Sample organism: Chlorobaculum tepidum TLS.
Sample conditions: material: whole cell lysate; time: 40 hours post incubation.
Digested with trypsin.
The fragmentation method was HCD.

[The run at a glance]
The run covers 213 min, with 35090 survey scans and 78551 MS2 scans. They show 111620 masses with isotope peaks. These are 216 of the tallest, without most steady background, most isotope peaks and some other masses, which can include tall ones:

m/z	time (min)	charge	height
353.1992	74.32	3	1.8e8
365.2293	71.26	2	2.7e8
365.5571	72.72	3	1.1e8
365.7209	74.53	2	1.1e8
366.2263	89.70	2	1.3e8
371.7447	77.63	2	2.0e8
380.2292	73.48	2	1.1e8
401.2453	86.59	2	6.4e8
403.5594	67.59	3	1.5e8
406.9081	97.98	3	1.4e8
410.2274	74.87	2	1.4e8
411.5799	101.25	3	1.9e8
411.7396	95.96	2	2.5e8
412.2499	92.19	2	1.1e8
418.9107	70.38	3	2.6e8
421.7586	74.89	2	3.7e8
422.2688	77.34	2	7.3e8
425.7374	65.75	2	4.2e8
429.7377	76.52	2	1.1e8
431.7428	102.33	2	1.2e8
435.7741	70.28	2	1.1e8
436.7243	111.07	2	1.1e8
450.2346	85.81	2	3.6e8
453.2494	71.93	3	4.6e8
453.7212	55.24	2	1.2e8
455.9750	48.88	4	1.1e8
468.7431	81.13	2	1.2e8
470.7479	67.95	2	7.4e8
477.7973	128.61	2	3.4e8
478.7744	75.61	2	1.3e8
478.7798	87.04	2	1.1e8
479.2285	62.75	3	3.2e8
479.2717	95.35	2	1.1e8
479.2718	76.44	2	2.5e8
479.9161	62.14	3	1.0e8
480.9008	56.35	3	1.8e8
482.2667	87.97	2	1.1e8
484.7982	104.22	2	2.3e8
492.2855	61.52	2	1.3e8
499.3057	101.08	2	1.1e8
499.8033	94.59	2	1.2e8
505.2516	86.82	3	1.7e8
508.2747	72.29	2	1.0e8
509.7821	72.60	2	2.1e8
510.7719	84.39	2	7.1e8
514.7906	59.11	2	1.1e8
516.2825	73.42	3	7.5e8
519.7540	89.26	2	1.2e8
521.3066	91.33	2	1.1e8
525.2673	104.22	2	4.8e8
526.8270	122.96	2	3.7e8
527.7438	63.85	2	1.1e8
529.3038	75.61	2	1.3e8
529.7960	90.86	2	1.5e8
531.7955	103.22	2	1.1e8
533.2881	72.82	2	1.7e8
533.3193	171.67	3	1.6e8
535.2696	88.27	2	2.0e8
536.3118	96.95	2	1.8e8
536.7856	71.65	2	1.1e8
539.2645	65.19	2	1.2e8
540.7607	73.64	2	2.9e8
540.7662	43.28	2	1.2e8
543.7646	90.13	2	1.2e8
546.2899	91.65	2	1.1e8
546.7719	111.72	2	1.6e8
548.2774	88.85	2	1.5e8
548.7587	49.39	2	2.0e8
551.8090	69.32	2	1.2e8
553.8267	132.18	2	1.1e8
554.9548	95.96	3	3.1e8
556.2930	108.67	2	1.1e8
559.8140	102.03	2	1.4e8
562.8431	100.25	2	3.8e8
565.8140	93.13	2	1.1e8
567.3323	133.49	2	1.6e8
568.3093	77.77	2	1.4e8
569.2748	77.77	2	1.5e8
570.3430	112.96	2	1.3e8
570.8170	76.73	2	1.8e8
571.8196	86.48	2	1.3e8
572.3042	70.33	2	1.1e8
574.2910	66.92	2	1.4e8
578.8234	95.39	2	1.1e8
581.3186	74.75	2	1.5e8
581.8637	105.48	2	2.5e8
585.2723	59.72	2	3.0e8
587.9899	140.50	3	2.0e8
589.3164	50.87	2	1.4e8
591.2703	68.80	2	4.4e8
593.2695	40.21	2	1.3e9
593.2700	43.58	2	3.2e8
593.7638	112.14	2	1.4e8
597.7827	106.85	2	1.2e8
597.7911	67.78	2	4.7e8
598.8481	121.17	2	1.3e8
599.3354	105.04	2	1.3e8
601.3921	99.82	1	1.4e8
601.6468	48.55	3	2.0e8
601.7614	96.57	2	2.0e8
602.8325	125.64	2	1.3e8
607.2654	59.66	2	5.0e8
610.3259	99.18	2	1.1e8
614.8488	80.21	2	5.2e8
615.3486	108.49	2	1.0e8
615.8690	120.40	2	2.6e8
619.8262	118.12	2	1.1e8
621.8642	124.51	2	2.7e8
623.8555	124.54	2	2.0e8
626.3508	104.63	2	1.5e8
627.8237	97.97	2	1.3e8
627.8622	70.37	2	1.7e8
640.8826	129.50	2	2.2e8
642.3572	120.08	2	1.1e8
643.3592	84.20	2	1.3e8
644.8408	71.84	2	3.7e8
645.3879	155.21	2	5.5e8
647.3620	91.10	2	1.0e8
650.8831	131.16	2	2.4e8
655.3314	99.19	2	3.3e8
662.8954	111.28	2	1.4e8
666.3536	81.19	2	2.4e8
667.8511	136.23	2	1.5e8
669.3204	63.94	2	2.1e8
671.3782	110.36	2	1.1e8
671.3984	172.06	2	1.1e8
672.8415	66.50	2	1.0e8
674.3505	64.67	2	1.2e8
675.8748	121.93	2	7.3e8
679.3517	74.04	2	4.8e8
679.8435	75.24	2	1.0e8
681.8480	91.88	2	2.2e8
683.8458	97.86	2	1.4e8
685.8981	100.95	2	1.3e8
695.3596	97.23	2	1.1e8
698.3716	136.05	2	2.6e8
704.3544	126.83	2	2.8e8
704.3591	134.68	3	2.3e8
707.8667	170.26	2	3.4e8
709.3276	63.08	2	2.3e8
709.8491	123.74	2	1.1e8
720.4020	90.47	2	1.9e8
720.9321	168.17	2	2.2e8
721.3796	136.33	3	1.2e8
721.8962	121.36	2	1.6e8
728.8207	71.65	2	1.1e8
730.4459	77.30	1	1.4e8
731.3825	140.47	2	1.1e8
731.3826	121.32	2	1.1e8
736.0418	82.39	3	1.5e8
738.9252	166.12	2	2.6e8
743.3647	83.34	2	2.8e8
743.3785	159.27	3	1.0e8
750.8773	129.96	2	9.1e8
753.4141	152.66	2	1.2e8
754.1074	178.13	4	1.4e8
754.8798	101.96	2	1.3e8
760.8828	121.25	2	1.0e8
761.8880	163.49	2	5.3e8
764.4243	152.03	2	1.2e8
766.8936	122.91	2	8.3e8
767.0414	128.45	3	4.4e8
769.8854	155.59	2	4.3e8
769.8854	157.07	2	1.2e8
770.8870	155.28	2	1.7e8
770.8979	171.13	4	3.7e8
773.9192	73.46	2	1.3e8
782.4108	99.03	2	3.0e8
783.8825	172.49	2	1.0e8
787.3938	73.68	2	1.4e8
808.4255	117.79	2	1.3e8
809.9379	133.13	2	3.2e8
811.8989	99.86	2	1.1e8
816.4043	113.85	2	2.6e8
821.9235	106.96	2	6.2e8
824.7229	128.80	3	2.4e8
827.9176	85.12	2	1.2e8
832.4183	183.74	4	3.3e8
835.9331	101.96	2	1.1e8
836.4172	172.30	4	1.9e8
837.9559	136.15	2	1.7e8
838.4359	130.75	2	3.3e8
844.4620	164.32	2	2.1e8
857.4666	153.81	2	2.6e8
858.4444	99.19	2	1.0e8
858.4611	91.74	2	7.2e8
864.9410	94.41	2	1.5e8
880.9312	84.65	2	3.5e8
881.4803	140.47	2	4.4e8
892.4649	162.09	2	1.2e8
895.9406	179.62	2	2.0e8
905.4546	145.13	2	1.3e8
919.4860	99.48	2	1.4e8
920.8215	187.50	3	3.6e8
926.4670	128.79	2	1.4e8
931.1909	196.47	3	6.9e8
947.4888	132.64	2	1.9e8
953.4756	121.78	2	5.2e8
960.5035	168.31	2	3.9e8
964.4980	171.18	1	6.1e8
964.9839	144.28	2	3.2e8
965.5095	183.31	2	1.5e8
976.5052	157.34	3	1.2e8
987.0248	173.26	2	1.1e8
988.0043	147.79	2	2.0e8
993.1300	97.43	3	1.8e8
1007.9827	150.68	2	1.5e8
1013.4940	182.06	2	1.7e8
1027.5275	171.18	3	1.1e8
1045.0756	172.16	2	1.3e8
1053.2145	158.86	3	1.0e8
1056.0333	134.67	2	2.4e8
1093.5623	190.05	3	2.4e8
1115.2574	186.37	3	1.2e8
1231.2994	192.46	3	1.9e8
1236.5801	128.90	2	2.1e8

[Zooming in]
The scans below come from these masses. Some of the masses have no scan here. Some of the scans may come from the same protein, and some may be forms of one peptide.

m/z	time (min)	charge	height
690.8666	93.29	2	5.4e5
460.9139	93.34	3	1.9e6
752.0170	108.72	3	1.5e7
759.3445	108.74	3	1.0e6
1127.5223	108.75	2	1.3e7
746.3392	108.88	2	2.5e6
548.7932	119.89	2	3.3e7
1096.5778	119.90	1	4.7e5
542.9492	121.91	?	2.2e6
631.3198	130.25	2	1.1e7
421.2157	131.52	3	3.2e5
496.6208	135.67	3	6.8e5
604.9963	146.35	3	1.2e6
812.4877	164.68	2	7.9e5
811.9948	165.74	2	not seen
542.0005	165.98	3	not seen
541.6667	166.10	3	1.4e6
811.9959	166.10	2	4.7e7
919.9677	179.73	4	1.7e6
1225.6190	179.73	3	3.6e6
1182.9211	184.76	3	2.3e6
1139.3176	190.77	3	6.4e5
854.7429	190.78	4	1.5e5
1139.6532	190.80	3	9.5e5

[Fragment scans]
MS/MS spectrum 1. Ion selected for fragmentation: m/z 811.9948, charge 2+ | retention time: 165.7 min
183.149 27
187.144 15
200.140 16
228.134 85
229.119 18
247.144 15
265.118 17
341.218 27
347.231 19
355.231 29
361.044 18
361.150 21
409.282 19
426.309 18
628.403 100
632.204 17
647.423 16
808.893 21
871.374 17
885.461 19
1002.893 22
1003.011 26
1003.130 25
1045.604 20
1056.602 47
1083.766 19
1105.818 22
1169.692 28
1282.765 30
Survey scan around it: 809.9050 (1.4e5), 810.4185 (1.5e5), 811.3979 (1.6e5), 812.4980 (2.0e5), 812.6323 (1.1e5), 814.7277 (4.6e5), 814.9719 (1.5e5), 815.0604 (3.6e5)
Labelled peaks:
y3 +SLK: 347.231
y6 +PAL: 628.403
y10: 1056.602
y11 +L: 1169.692
y12 +L: 1282.765
b3 +GVA: 228.134
b4 +L: 341.218
a3: 200.140
Leading candidate: GVALLLTNNVPALSLK - 90%

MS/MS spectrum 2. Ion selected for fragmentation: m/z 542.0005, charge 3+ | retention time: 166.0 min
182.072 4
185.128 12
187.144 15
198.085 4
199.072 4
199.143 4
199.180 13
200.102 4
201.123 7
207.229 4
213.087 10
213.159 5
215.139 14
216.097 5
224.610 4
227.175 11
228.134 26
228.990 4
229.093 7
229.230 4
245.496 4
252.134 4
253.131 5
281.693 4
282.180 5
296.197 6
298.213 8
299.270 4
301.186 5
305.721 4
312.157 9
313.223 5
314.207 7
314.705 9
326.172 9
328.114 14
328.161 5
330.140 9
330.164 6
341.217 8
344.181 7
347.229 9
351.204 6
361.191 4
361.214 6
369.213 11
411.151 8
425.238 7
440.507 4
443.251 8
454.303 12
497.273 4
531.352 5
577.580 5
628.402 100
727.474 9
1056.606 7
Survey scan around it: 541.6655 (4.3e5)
Labelled peaks:
y3 +SLK: 347.229
y5 +AL: 531.352
y6 +P: 628.402
y6^2: 314.705
y7 +V: 727.474
y10 +TNN: 1056.606
b3 +GVA: 228.134
b4 +L: 341.217
b5 +L: 454.303
a4: 313.223
int PAL: 282.180
int LSL-H2O: 296.197
int ALL: 298.213
int LSL: 314.207
int NNV: 328.161
int TNN: 330.140
int PALS: 369.213
Leading candidate: GVALLLTNNVPALSLK selected as M+1 - 99%

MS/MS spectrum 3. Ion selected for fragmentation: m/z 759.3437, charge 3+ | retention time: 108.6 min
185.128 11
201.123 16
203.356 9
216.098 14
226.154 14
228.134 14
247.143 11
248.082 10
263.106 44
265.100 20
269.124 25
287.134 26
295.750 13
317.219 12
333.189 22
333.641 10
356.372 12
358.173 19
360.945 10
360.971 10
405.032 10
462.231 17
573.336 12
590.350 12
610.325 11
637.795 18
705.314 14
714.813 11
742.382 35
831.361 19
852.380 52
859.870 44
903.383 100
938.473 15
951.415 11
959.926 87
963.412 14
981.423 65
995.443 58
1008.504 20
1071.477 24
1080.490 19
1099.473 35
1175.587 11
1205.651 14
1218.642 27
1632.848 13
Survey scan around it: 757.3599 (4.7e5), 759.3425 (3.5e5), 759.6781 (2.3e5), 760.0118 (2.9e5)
Labelled peaks: -
Leading candidate: no reliable match

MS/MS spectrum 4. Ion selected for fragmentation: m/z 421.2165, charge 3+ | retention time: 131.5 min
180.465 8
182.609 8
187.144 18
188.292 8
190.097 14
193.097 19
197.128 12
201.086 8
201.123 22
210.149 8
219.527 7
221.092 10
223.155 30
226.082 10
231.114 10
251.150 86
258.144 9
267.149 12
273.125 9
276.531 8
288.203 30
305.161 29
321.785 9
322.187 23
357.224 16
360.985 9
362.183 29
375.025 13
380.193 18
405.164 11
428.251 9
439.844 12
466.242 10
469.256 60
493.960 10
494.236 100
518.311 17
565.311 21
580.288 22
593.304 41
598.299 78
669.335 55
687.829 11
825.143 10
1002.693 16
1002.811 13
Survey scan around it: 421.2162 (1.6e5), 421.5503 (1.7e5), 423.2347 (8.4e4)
Labelled peaks:
y2 +FR: 322.187
y3 +F: 469.256
y4 +E: 598.299
y5 +A: 669.335
b2 +HL: 251.150
b3 +E: 380.193
b4 +N: 494.236
b5 +V: 593.304
y2-NH3: 305.161
y4-H2O: 580.288
b3-H2O: 362.183
a2: 223.155
a4: 466.242
a5: 565.311
int AE: 201.086
Leading candidate: HLENVAEFFR - 99%

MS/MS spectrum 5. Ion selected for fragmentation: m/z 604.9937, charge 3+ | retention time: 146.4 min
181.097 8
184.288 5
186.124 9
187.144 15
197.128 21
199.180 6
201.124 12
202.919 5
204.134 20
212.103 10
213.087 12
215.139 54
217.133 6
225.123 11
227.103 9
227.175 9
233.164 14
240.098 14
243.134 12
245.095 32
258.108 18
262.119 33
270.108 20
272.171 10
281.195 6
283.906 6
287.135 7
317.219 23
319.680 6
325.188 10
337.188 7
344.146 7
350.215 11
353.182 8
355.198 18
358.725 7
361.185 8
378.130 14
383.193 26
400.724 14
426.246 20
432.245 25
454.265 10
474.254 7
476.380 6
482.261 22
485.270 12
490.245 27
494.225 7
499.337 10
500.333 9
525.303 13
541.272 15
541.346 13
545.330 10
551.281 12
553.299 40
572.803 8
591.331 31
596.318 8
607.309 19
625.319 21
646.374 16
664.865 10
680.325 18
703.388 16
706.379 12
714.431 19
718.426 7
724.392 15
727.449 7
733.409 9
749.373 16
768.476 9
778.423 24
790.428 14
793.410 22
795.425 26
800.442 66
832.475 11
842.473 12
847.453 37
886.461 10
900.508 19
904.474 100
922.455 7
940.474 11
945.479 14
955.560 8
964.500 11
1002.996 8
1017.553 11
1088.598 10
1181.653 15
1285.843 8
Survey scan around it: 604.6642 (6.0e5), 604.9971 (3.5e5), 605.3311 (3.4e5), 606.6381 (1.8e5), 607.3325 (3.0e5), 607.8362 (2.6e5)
Labelled peaks:
y2 +GK: 204.134
y3 +L: 317.219
y4 +D: 432.245
y5 +I: 545.330
y6 +T: 646.374
y7 +S: 733.409
y8 +G: 790.428
y9 +G: 847.453
y10 +G: 904.474
y11 +I: 1017.553
y12 +A: 1088.598
b2 +EL: 243.134
b6: 625.319
b7 +V: 724.392
b8 +A: 795.425
y2-H2O: 186.124
y10-H2O: 886.461
b2-H2O: 225.123
b5-H2O: 494.225
b6-H2O: 607.309
b7-H2O: 706.379
a2: 215.139
int PDG: 270.108
int LPDG: 383.193
int PDGLV: 482.261
int PDGLVA: 553.299
Leading candidate: ELPDGLVAIGGGSTIDLGK selected as M+1 - 90%

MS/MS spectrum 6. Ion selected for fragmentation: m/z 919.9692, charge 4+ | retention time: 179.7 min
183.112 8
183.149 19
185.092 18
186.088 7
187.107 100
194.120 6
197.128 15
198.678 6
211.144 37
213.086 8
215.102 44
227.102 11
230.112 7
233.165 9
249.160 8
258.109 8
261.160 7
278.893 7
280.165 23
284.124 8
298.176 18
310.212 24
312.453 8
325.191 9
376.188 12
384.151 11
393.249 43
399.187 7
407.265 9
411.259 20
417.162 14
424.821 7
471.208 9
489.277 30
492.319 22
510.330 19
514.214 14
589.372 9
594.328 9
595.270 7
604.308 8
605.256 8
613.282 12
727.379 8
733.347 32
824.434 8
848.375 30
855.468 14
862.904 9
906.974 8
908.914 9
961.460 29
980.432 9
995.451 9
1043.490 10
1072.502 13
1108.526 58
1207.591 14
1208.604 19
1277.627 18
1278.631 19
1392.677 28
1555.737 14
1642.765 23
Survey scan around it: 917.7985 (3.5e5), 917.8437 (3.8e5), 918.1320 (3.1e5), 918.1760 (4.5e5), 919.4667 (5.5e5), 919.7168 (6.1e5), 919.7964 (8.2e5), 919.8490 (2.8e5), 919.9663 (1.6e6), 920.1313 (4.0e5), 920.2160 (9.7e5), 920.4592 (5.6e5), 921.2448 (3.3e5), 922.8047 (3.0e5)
Labelled peaks:
y4: 489.277
y5 +D: 604.308
y6 +E: 733.347
y7 +D: 848.375
y8 +I: 961.460
y9 +F: 1108.526
y10 +V: 1207.591
y11 +A: 1278.631
y12 +N: 1392.677
y13 +Y: 1555.737
y14 +S: 1642.765
y19^2: 1043.490
b2 +DV: 215.102
b4 +SD: 417.162
b5 +P: 514.214
b6 +V: 613.282
y15-NH3^2: 862.904
b3-H2O: 284.124
b6-H2O: 595.270
a2: 187.107
int PL-CO: 183.149
int PS: 185.092
int NA: 186.088
int PV: 197.128
int PL: 211.144
int DP: 213.086
int FI-CO: 233.165
int GAE: 258.109
int FI: 261.160
int TVP-H2O: 280.165
int TVP: 298.176
int VPL: 310.212
int FID: 376.188
int VSDP: 399.187
int PVPL: 407.265
int PLVT: 411.259
int PLVTV: 510.330
y10 isotope: 1208.604
Leading candidate: DVSDPVPLVTVPSLLGSGAEVSYNAVFIDEDEGRK selected as M+2 - 90%

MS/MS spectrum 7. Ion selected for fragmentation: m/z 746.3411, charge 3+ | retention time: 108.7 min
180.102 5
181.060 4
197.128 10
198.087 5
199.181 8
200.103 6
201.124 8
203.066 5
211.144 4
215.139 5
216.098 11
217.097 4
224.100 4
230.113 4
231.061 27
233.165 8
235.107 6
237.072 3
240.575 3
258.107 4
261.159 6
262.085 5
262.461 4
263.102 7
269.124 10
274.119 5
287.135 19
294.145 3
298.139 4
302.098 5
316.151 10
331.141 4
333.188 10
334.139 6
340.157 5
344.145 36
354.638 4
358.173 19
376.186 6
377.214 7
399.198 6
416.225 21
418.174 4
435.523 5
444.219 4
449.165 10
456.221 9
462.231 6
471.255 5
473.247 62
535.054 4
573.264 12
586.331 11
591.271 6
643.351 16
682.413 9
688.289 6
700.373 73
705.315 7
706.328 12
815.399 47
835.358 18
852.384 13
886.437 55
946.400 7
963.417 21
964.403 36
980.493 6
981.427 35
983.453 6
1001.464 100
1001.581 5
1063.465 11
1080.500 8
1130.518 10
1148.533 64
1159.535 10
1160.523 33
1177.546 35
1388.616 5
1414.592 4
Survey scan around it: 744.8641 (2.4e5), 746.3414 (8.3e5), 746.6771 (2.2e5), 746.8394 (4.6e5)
Labelled peaks: -
Leading candidate: no peptide assigned

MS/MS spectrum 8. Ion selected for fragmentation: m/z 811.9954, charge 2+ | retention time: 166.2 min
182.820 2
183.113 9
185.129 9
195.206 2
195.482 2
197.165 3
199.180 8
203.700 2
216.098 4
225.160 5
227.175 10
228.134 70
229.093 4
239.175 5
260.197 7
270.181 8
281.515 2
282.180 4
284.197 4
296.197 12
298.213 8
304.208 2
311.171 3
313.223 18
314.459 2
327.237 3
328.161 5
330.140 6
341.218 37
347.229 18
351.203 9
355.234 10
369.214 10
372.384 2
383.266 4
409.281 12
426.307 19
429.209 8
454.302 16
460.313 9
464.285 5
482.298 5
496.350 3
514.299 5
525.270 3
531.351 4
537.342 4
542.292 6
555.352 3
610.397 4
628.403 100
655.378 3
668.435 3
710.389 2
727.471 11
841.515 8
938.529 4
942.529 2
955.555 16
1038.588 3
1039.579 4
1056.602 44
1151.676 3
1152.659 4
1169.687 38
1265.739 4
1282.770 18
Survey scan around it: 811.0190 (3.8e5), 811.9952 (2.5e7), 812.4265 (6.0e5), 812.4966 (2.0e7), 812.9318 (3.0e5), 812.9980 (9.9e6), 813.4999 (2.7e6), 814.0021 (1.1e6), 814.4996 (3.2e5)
Same precursor as scan 1. Recurring here: scan 1's b3, b4, y3, y6, y10, y11 and y12.
Labelled peaks:
y2 +LK: 260.197
y3 +S: 347.229
y4 +L: 460.313
y5 +A: 531.351
y6 +P: 628.403
y7 +V: 727.471
y8 +N: 841.515
y9 +N: 955.555
y10 +T: 1056.602
y11 +L: 1169.687
y12 +L: 1282.770
b3 +GVA: 228.134
b4 +L: 341.218
b5 +L: 454.302
b7 +LT: 668.435
y6-H2O: 610.397
y9-NH3: 938.529
y10-H2O: 1038.588
y10-NH3: 1039.579
y11-H2O: 1151.676
y11-NH3: 1152.659
y12-NH3: 1265.739
a4: 313.223
a5: 426.307
int AL: 185.129
int LL-CO: 199.180
int TN: 216.098
int LL: 227.175
int NN: 229.093
int PAL: 282.180
int VAL: 284.197
int ALL: 298.213
int NVP: 311.171
int NNV: 328.161
int TNN: 330.140
int PALS: 369.214
int TNNV: 429.209
int PALSL: 482.298
Leading candidate: GVALLLTNNVPALSLK - 99%

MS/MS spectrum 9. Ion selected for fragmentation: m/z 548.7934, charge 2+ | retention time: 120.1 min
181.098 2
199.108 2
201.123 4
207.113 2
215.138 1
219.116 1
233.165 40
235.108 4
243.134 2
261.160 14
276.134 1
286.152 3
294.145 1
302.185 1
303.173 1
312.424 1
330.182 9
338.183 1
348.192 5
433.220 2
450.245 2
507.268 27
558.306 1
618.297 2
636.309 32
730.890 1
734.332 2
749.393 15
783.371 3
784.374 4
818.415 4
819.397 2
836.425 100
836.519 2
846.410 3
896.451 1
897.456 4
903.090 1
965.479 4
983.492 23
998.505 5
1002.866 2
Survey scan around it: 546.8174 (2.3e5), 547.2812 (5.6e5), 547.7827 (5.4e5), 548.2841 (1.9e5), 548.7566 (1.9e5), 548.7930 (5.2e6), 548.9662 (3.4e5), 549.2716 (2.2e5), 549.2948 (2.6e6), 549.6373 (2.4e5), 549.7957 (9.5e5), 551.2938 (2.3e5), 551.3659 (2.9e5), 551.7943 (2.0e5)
Labelled peaks:
y3 +FQR: 450.245
y4 +G: 507.268
y5 +E: 636.309
y6 +I: 749.393
y7 +S: 836.425
y8 +F: 983.492
b2 +IF: 261.160
b3 +S: 348.192
y2-NH3: 286.152
y3-NH3: 433.220
y5-H2O: 618.297
y7-H2O: 818.415
y7-NH3: 819.397
y8-H2O: 965.479
b3-H2O: 330.182
a2: 233.165
int SI: 201.123
int FS-CO: 207.113
int IE-CO: 215.138
int FS: 235.108
int IE: 243.134
int FQ: 276.134
Leading candidate: IFSIEGFQR - 99%

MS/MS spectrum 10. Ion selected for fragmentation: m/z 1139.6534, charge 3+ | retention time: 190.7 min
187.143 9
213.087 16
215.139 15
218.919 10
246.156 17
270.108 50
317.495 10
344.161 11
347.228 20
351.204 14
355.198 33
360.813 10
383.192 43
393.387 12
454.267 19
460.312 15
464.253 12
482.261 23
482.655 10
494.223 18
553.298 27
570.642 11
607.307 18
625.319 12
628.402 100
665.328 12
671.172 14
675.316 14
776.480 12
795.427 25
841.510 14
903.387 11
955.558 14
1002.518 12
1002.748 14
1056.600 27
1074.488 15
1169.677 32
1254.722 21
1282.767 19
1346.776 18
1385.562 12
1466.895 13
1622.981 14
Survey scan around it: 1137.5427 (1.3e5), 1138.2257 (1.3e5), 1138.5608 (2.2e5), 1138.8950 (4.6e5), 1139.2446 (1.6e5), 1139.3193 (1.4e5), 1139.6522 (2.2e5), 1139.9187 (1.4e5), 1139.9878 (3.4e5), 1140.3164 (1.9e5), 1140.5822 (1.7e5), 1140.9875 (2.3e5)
Labelled peaks:
y3 +SLK: 347.228
y4 +L: 460.312
y6 +PA: 628.402
y8 +NV: 841.510
y9 +N: 955.558
y10 +T: 1056.600
y11 +L: 1169.677
y12 +L: 1282.767
y14 +AL: 1466.895
y16 +GV: 1622.981
y26^2: 1254.722
y28^2 +AI: 1346.776
b6: 625.319
b8 +VA: 795.427
b5-H2O: 494.223
b6-H2O: 607.307
a2: 215.139
int PD: 213.087
int PDG: 270.108
int LPDG: 383.192
int PDGLV: 482.261
int PDGLVA: 553.298
Leading candidate: ELPDGLVAIGGGSTIDLGKGVALLLTNNVPALSLK selected as M+1 - 90%

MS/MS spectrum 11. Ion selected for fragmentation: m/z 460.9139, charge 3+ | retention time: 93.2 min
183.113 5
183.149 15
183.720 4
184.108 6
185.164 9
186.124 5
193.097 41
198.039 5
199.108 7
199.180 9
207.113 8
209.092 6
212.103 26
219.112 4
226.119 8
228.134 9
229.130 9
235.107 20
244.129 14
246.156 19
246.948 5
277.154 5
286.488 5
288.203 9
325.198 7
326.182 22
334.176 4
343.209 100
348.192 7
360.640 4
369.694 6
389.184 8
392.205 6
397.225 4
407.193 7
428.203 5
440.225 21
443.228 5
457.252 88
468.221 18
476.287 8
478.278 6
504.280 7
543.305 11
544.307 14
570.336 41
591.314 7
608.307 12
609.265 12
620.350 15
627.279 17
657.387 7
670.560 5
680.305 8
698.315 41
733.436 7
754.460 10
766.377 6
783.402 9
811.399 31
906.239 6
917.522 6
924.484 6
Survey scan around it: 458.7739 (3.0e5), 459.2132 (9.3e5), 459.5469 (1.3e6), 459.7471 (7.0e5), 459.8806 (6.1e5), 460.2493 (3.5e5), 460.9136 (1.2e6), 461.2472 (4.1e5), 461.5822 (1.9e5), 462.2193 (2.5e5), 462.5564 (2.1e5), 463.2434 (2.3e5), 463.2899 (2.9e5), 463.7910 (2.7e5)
Labelled peaks:
y2 +AR: 246.156
y3 +P: 343.209
y4 +N: 457.252
y4^2: 229.130
y5 +L: 570.336
y7 +AL: 754.460
y8 +Y: 917.522
b5: 627.279
b6 +A: 698.315
b7 +L: 811.399
b8 +L: 924.484
y3-H2O: 325.198
y3-NH3: 326.182
y4-NH3: 440.225
b5-H2O: 609.265
b6-H2O: 680.305
a2: 193.097
a7: 783.402
int NP-CO: 184.108
int YA-CO: 207.113
int NP: 212.103
int LN: 228.134
int YA: 235.107
int DK: 244.129
int YAL: 348.192
int YDK: 407.193
int KYAL: 476.287
Leading candidate: GYDKYALLNPAR - 99%

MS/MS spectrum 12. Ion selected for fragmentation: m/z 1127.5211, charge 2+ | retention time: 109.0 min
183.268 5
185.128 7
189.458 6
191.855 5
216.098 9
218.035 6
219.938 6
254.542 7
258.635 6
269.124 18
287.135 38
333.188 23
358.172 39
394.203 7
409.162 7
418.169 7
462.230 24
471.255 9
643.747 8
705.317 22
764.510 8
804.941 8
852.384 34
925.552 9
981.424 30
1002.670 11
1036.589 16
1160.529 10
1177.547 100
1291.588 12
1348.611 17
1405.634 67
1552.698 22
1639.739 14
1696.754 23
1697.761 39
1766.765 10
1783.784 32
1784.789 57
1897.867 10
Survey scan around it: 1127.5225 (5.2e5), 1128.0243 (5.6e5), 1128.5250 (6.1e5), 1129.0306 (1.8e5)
Labelled peaks:
y3 +SAR: 333.188
y4 +E: 462.230
y6 +NE: 705.317
y7 +F: 852.384
y8 +E: 981.424
y10 +PV: 1177.547
y11 +N: 1291.588
y12 +G: 1348.611
y13 +G: 1405.634
y14 +F: 1552.698
y15 +S: 1639.739
y16 +G: 1696.754
y17 +S: 1783.784
b3 +ASQ: 287.135
b4 +A: 358.172
b5 +L: 471.255
y10-NH3: 1160.529
y17-NH3: 1766.765
b3-H2O: 269.124
int AL: 185.128
int SQ: 216.098
y16 isotope: 1697.761
y17 isotope: 1784.789
Leading candidate: ASQALSGSFGGNPVEFNEESAR - 99%

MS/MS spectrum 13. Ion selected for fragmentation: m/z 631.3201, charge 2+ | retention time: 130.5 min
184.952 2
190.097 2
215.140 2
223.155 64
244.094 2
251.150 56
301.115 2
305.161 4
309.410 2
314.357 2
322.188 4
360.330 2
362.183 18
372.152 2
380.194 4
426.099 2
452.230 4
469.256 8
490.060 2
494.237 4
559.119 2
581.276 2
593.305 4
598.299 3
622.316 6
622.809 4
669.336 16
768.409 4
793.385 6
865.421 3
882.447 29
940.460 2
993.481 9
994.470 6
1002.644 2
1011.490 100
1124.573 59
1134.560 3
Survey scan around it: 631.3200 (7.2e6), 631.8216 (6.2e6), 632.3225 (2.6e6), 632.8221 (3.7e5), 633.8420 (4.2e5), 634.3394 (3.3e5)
Same neutral mass as scan 4, in a different charge state. Recurring here: scan 4's b2, b3, b4, b5, y2, y3, y4 and y5.
Labelled peaks:
y2 +FR: 322.188
y3 +F: 469.256
y4 +E: 598.299
y5 +A: 669.336
y6 +V: 768.409
y7 +N: 882.447
y8 +E: 1011.490
y9 +L: 1124.573
b2 +HL: 251.150
b3 +E: 380.194
b4 +N: 494.237
b5 +V: 593.305
b7 +AE: 793.385
b8 +F: 940.460
y2-NH3: 305.161
y3-NH3: 452.230
y4-NH3: 581.276
y7-NH3: 865.421
y8-H2O: 993.481
y8-NH3: 994.470
b3-H2O: 362.183
a2: 223.155
p-H2O^2: 622.316
p-NH3^2: 622.809
int EN: 244.094
Leading candidate: HLENVAEFFR - 99%

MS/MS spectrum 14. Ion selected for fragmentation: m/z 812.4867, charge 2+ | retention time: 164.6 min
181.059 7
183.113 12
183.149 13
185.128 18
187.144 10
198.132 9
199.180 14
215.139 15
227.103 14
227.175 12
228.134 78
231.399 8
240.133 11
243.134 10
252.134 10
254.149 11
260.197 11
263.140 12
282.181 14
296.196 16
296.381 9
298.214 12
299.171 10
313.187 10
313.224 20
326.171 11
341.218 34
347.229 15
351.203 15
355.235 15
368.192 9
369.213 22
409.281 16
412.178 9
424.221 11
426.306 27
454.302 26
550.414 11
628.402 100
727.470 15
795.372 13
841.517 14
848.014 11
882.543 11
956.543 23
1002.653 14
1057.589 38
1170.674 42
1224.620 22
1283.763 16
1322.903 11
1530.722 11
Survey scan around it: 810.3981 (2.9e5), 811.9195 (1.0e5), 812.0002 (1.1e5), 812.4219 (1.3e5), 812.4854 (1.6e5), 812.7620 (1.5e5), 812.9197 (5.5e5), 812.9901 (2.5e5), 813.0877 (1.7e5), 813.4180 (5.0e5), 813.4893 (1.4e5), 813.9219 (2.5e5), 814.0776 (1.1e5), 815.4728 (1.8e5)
Relative to scan 8, the neutral mass is about 0.98 Da heavier. Recurring here: that scan's b3, b4, b5, y2, y3, y6, y7 and y8. Moved by the same mass: scan 8's y9 to 956.543, y10 to 1057.589, y11 to 1170.674, y12 to 1283.763.
Labelled peaks:
y2 +LK: 260.197
y3 +S: 347.229
y6 +PAL: 628.402
y7 +V: 727.470
y8 +N: 841.517
y9 +N[Deamidated]: 956.543
y10 +T: 1057.589
y11 +L: 1170.674
y12 +L: 1283.763
b3 +GVA: 228.134
b4 +L: 341.218
b5 +L: 454.302
a4: 313.224
a5: 426.306
int AL: 185.128
int LT-CO: 187.144
int LL-CO: 199.180
int LT: 215.139
int LL: 227.175
int PAL: 282.181
int ALL: 298.214
int PALS: 369.213
Leading candidate: GVALLLTN[Deamidated]NVPALSLK - 90%; else GVALLLTNN[Deamidated]VPALSLK - 10%

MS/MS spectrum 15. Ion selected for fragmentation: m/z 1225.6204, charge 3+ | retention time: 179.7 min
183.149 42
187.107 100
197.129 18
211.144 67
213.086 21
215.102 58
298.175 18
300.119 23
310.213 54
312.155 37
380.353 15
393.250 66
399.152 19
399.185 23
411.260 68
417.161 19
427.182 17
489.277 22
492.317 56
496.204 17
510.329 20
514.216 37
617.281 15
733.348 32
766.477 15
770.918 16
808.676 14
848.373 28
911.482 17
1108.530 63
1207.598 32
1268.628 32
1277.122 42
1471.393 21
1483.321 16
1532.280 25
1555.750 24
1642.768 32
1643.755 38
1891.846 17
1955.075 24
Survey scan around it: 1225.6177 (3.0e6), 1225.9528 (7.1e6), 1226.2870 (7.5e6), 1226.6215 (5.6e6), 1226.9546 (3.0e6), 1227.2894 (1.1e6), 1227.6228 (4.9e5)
Labelled peaks:
y4: 489.277
y6 +ED: 733.348
y7 +D: 848.373
y9 +FI: 1108.530
y10 +V: 1207.598
y13 +YNA: 1555.750
y14 +S: 1642.768
y24^2: 1277.122
b2 +DV: 215.102
b4 +SD: 417.161
b5 +P: 514.216
y24-NH3^2: 1268.628
b4-H2O: 399.152
b5-H2O: 496.204
a2: 187.107
int PL-CO: 183.149
int PV: 197.129
int PL: 211.144
int DP: 213.086
int TVP: 298.175
int SDP: 300.119
int VPL: 310.213
int DPV: 312.155
int VSDP: 399.185
int PLVT: 411.260
int PLVTV: 510.329
Leading candidate: DVSDPVPLVTVPSLLGSGAEVSYNAVFIDEDEGRK - 90%

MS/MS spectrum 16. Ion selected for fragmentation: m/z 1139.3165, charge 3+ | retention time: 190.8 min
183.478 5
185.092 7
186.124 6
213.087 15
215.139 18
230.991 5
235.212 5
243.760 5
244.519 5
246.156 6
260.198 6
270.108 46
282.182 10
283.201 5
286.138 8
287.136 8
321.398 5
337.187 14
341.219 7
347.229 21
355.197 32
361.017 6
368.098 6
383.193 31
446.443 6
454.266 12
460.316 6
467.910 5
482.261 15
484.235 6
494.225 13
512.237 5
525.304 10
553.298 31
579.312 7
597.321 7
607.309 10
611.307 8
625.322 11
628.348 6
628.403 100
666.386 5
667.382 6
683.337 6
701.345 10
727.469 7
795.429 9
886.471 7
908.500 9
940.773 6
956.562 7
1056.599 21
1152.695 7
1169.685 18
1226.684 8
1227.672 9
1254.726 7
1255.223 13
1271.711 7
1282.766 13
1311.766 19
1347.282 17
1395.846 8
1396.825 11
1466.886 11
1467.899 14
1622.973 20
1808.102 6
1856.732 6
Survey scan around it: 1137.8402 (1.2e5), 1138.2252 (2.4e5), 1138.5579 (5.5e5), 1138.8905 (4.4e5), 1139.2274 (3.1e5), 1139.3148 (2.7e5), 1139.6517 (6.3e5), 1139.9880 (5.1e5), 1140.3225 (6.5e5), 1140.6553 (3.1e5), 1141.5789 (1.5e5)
Relative to scan 8, the neutral mass is about 1792.95 Da heavier. Shared peaks include that scan's y2, y3, y4, y6, y7, y10, y11 and y12.
Labelled peaks:
y2 +LK: 260.198
y3 +S: 347.229
y4 +L: 460.316
y6 +PA: 628.403
y7 +V: 727.469
y10 +TNN: 1056.599
y11 +L: 1169.685
y12 +L: 1282.766
y13 +L: 1395.846
y14 +A: 1466.886
y16 +GV: 1622.973
y18 +GK: 1808.102
y26^2: 1254.726
b5: 512.237
b6 +L: 625.322
b8 +VA: 795.429
b9 +I: 908.500
b5-H2O: 494.225
b6-H2O: 607.309
a2: 215.139
a6: 597.321
int PDG: 270.108
int PAL: 282.182
int DGL: 286.138
int GLVA: 341.219
int LPDG: 383.193
int PDGLV: 482.261
int PDGLVA: 553.298
y26^2 isotope: 1255.223
y14 isotope: 1467.899
Leading candidate: ELPDGLVAIGGGSTIDLGKGVALLLTNNVPALSLK - 90%

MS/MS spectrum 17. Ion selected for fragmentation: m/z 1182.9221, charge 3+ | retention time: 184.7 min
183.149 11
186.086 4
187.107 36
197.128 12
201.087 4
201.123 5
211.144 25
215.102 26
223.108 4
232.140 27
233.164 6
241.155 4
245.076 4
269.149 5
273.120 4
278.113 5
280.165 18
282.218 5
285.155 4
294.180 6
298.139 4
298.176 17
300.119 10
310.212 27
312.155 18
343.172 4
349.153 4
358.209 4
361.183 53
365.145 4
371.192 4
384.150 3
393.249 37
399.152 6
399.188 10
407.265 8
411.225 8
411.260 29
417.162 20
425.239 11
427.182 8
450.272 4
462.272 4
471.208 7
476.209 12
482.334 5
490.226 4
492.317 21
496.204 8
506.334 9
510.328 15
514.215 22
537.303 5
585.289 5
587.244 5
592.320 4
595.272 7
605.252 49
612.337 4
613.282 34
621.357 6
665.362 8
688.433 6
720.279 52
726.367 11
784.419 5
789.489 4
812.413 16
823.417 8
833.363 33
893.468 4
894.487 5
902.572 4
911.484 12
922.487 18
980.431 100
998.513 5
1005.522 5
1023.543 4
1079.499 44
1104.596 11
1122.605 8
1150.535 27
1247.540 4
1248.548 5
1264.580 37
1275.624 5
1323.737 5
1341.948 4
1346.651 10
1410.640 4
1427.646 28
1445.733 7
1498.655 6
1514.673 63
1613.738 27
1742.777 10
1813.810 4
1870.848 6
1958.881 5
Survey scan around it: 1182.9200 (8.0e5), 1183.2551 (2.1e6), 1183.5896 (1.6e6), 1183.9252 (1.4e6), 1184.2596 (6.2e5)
Compared with scan 15, this peptide measures about 128.09 Da lighter. The peaks in common include that scan's b2, b4 and b5. Shifted by that mass: scan 15's y4 to 361.183 (y3 here), y6 to 605.252 (y5 here), y7 to 720.279 (y6 here), y9 to 980.431 (y8 here), y10 to 1079.499 (y9 here).
Labelled peaks:
y2 +GR: 232.140
y3 +E: 361.183
y4 +D: 476.209
y5 +E: 605.252
y6 +D: 720.279
y7 +I: 833.363
y8 +F: 980.431
y9 +V: 1079.499
y10 +A: 1150.535
y11 +N: 1264.580
y12 +Y: 1427.646
y13 +S: 1514.673
y14 +V: 1613.738
y15 +E: 1742.777
y16 +A: 1813.810
y17 +G: 1870.848
b2 +DV: 215.102
b4 +SD: 417.162
b5 +P: 514.215
b6 +V: 613.282
b8 +PL: 823.417
b9 +V: 922.487
b10 +T: 1023.543
b11 +V: 1122.605
y3-H2O: 343.172
y5-H2O: 587.244
b4-H2O: 399.152
b5-H2O: 496.204
b6-H2O: 595.272
b10-H2O: 1005.522
b11-H2O: 1104.596
a2: 187.107
a6: 585.289
a9: 894.487
int PL-CO: 183.149
int NA: 186.086
int PV: 197.128
int AE: 201.087
int VT: 201.123
int PL: 211.144
int DE: 245.076
int GSGA: 273.120
int YN: 278.113
int TVP-H2O: 280.165
int NAV: 285.155
int PVP: 294.180
int TVP: 298.176
int SDP: 300.119
int VPL: 310.212
int DPV: 312.155
int YNA: 349.153
int SYN: 365.145
int VSDP: 399.188
int PVPL: 407.265
int PLVT: 411.260
int PVPLV: 506.334
int PLVTV: 510.328
Leading candidate: DVSDPVPLVTVPSLLGSGAEVSYNAVFIDEDEGR - 99%

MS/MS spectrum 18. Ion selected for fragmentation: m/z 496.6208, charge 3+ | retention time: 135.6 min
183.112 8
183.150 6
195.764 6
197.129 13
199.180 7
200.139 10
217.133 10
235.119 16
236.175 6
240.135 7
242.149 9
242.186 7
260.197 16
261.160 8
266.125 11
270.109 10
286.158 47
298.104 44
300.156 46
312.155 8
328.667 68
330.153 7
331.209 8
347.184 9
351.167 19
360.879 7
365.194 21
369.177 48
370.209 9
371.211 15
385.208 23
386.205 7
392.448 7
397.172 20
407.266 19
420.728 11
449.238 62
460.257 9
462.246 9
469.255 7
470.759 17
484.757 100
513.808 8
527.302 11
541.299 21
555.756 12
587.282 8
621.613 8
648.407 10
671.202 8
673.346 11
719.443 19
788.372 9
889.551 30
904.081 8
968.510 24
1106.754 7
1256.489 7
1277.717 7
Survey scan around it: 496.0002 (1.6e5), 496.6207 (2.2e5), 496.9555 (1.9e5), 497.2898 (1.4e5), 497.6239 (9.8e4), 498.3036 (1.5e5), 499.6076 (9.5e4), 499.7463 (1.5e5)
Labelled peaks:
y2 +LK: 260.197
y3 +F: 407.266
y6 +GAI: 648.407
y7 +A: 719.443
y9 +GL: 889.551
y10^2 +H: 513.808
b2 +HQ: 266.125
b3 +V: 365.194
b4 +P: 462.246
b5^2 +H: 300.156
b6^2 +G: 328.667
b7^2 +L: 385.208
b8^2 +A: 420.728
b9^2 +G: 449.238
b10 +A: 968.510
b10^2: 484.757
b11^2 +I: 541.299
y2-H2O: 242.186
b3-H2O: 347.184
int VP: 197.129
int PH: 235.119
int GLA: 242.149
int IF: 261.160
Leading candidate: HQVPHGLAGAIFLK - 99%

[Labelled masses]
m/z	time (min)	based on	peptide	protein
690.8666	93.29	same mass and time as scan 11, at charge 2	GYDKYALLNPAR	Alcohol dehydrogenase, iron-containing (Q8KDA2)
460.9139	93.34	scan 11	GYDKYALLNPAR	Alcohol dehydrogenase, iron-containing (Q8KDA2)
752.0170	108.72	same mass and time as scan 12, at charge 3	ASQALSGSFGGNPVEFNEESAR	Alcohol dehydrogenase, iron-containing (Q8KDA2)
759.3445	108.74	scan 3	unlabelled	-
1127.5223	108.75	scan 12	ASQALSGSFGGNPVEFNEESAR	Alcohol dehydrogenase, iron-containing (Q8KDA2)
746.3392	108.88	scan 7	unlabelled	-
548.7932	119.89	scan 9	IFSIEGFQR	Alcohol dehydrogenase, iron-containing (Q8KDA2)
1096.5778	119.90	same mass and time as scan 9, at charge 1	IFSIEGFQR	Alcohol dehydrogenase, iron-containing (Q8KDA2)
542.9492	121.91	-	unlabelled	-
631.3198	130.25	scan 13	HLENVAEFFR	Alcohol dehydrogenase, iron-containing (Q8KDA2)
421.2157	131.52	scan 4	HLENVAEFFR	Alcohol dehydrogenase, iron-containing (Q8KDA2)
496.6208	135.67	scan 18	HQVPHGLAGAIFLK	Alcohol dehydrogenase, iron-containing (Q8KDA2)
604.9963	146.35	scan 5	ELPDGLVAIGGGSTIDLGK selected as M+1	Alcohol dehydrogenase, iron-containing (Q8KDA2)
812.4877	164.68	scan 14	GVALLLTN[Deamidated]NVPALSLK (site uncertain)	Alcohol dehydrogenase, iron-containing (Q8KDA2)
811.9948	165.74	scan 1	GVALLLTNNVPALSLK	Alcohol dehydrogenase, iron-containing (Q8KDA2)
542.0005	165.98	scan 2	GVALLLTNNVPALSLK selected as M+1	Alcohol dehydrogenase, iron-containing (Q8KDA2)
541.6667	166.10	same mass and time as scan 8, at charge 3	GVALLLTNNVPALSLK	Alcohol dehydrogenase, iron-containing (Q8KDA2)
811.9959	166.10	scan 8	GVALLLTNNVPALSLK	Alcohol dehydrogenase, iron-containing (Q8KDA2)
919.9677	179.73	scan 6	DVSDPVPLVTVPSLLGSGAEVSYNAVFIDEDEGRK selected as M+2	Alcohol dehydrogenase, iron-containing (Q8KDA2)
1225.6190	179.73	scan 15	DVSDPVPLVTVPSLLGSGAEVSYNAVFIDEDEGRK	Alcohol dehydrogenase, iron-containing (Q8KDA2)
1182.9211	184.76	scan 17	DVSDPVPLVTVPSLLGSGAEVSYNAVFIDEDEGR	Alcohol dehydrogenase, iron-containing (Q8KDA2)
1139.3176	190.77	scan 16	ELPDGLVAIGGGSTIDLGKGVALLLTNNVPALSLK	Alcohol dehydrogenase, iron-containing (Q8KDA2)
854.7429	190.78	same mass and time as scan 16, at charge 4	ELPDGLVAIGGGSTIDLGKGVALLLTNNVPALSLK	Alcohol dehydrogenase, iron-containing (Q8KDA2)
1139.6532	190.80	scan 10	ELPDGLVAIGGGSTIDLGKGVALLLTNNVPALSLK selected as M+1	Alcohol dehydrogenase, iron-containing (Q8KDA2)

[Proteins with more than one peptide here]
- Scans 1, 2, 4, 5, 6, 8, 9, 10, 11, 12, 13, 14, 15, 16, 17 and 18: 10 peptides of Alcohol dehydrogenase, iron-containing (CT1152, Q8KDA2). These scans cover residues 74-83, 85-119, 124-158, 212-220, 269-282, 292-303 and 349-370 of its 377 residues.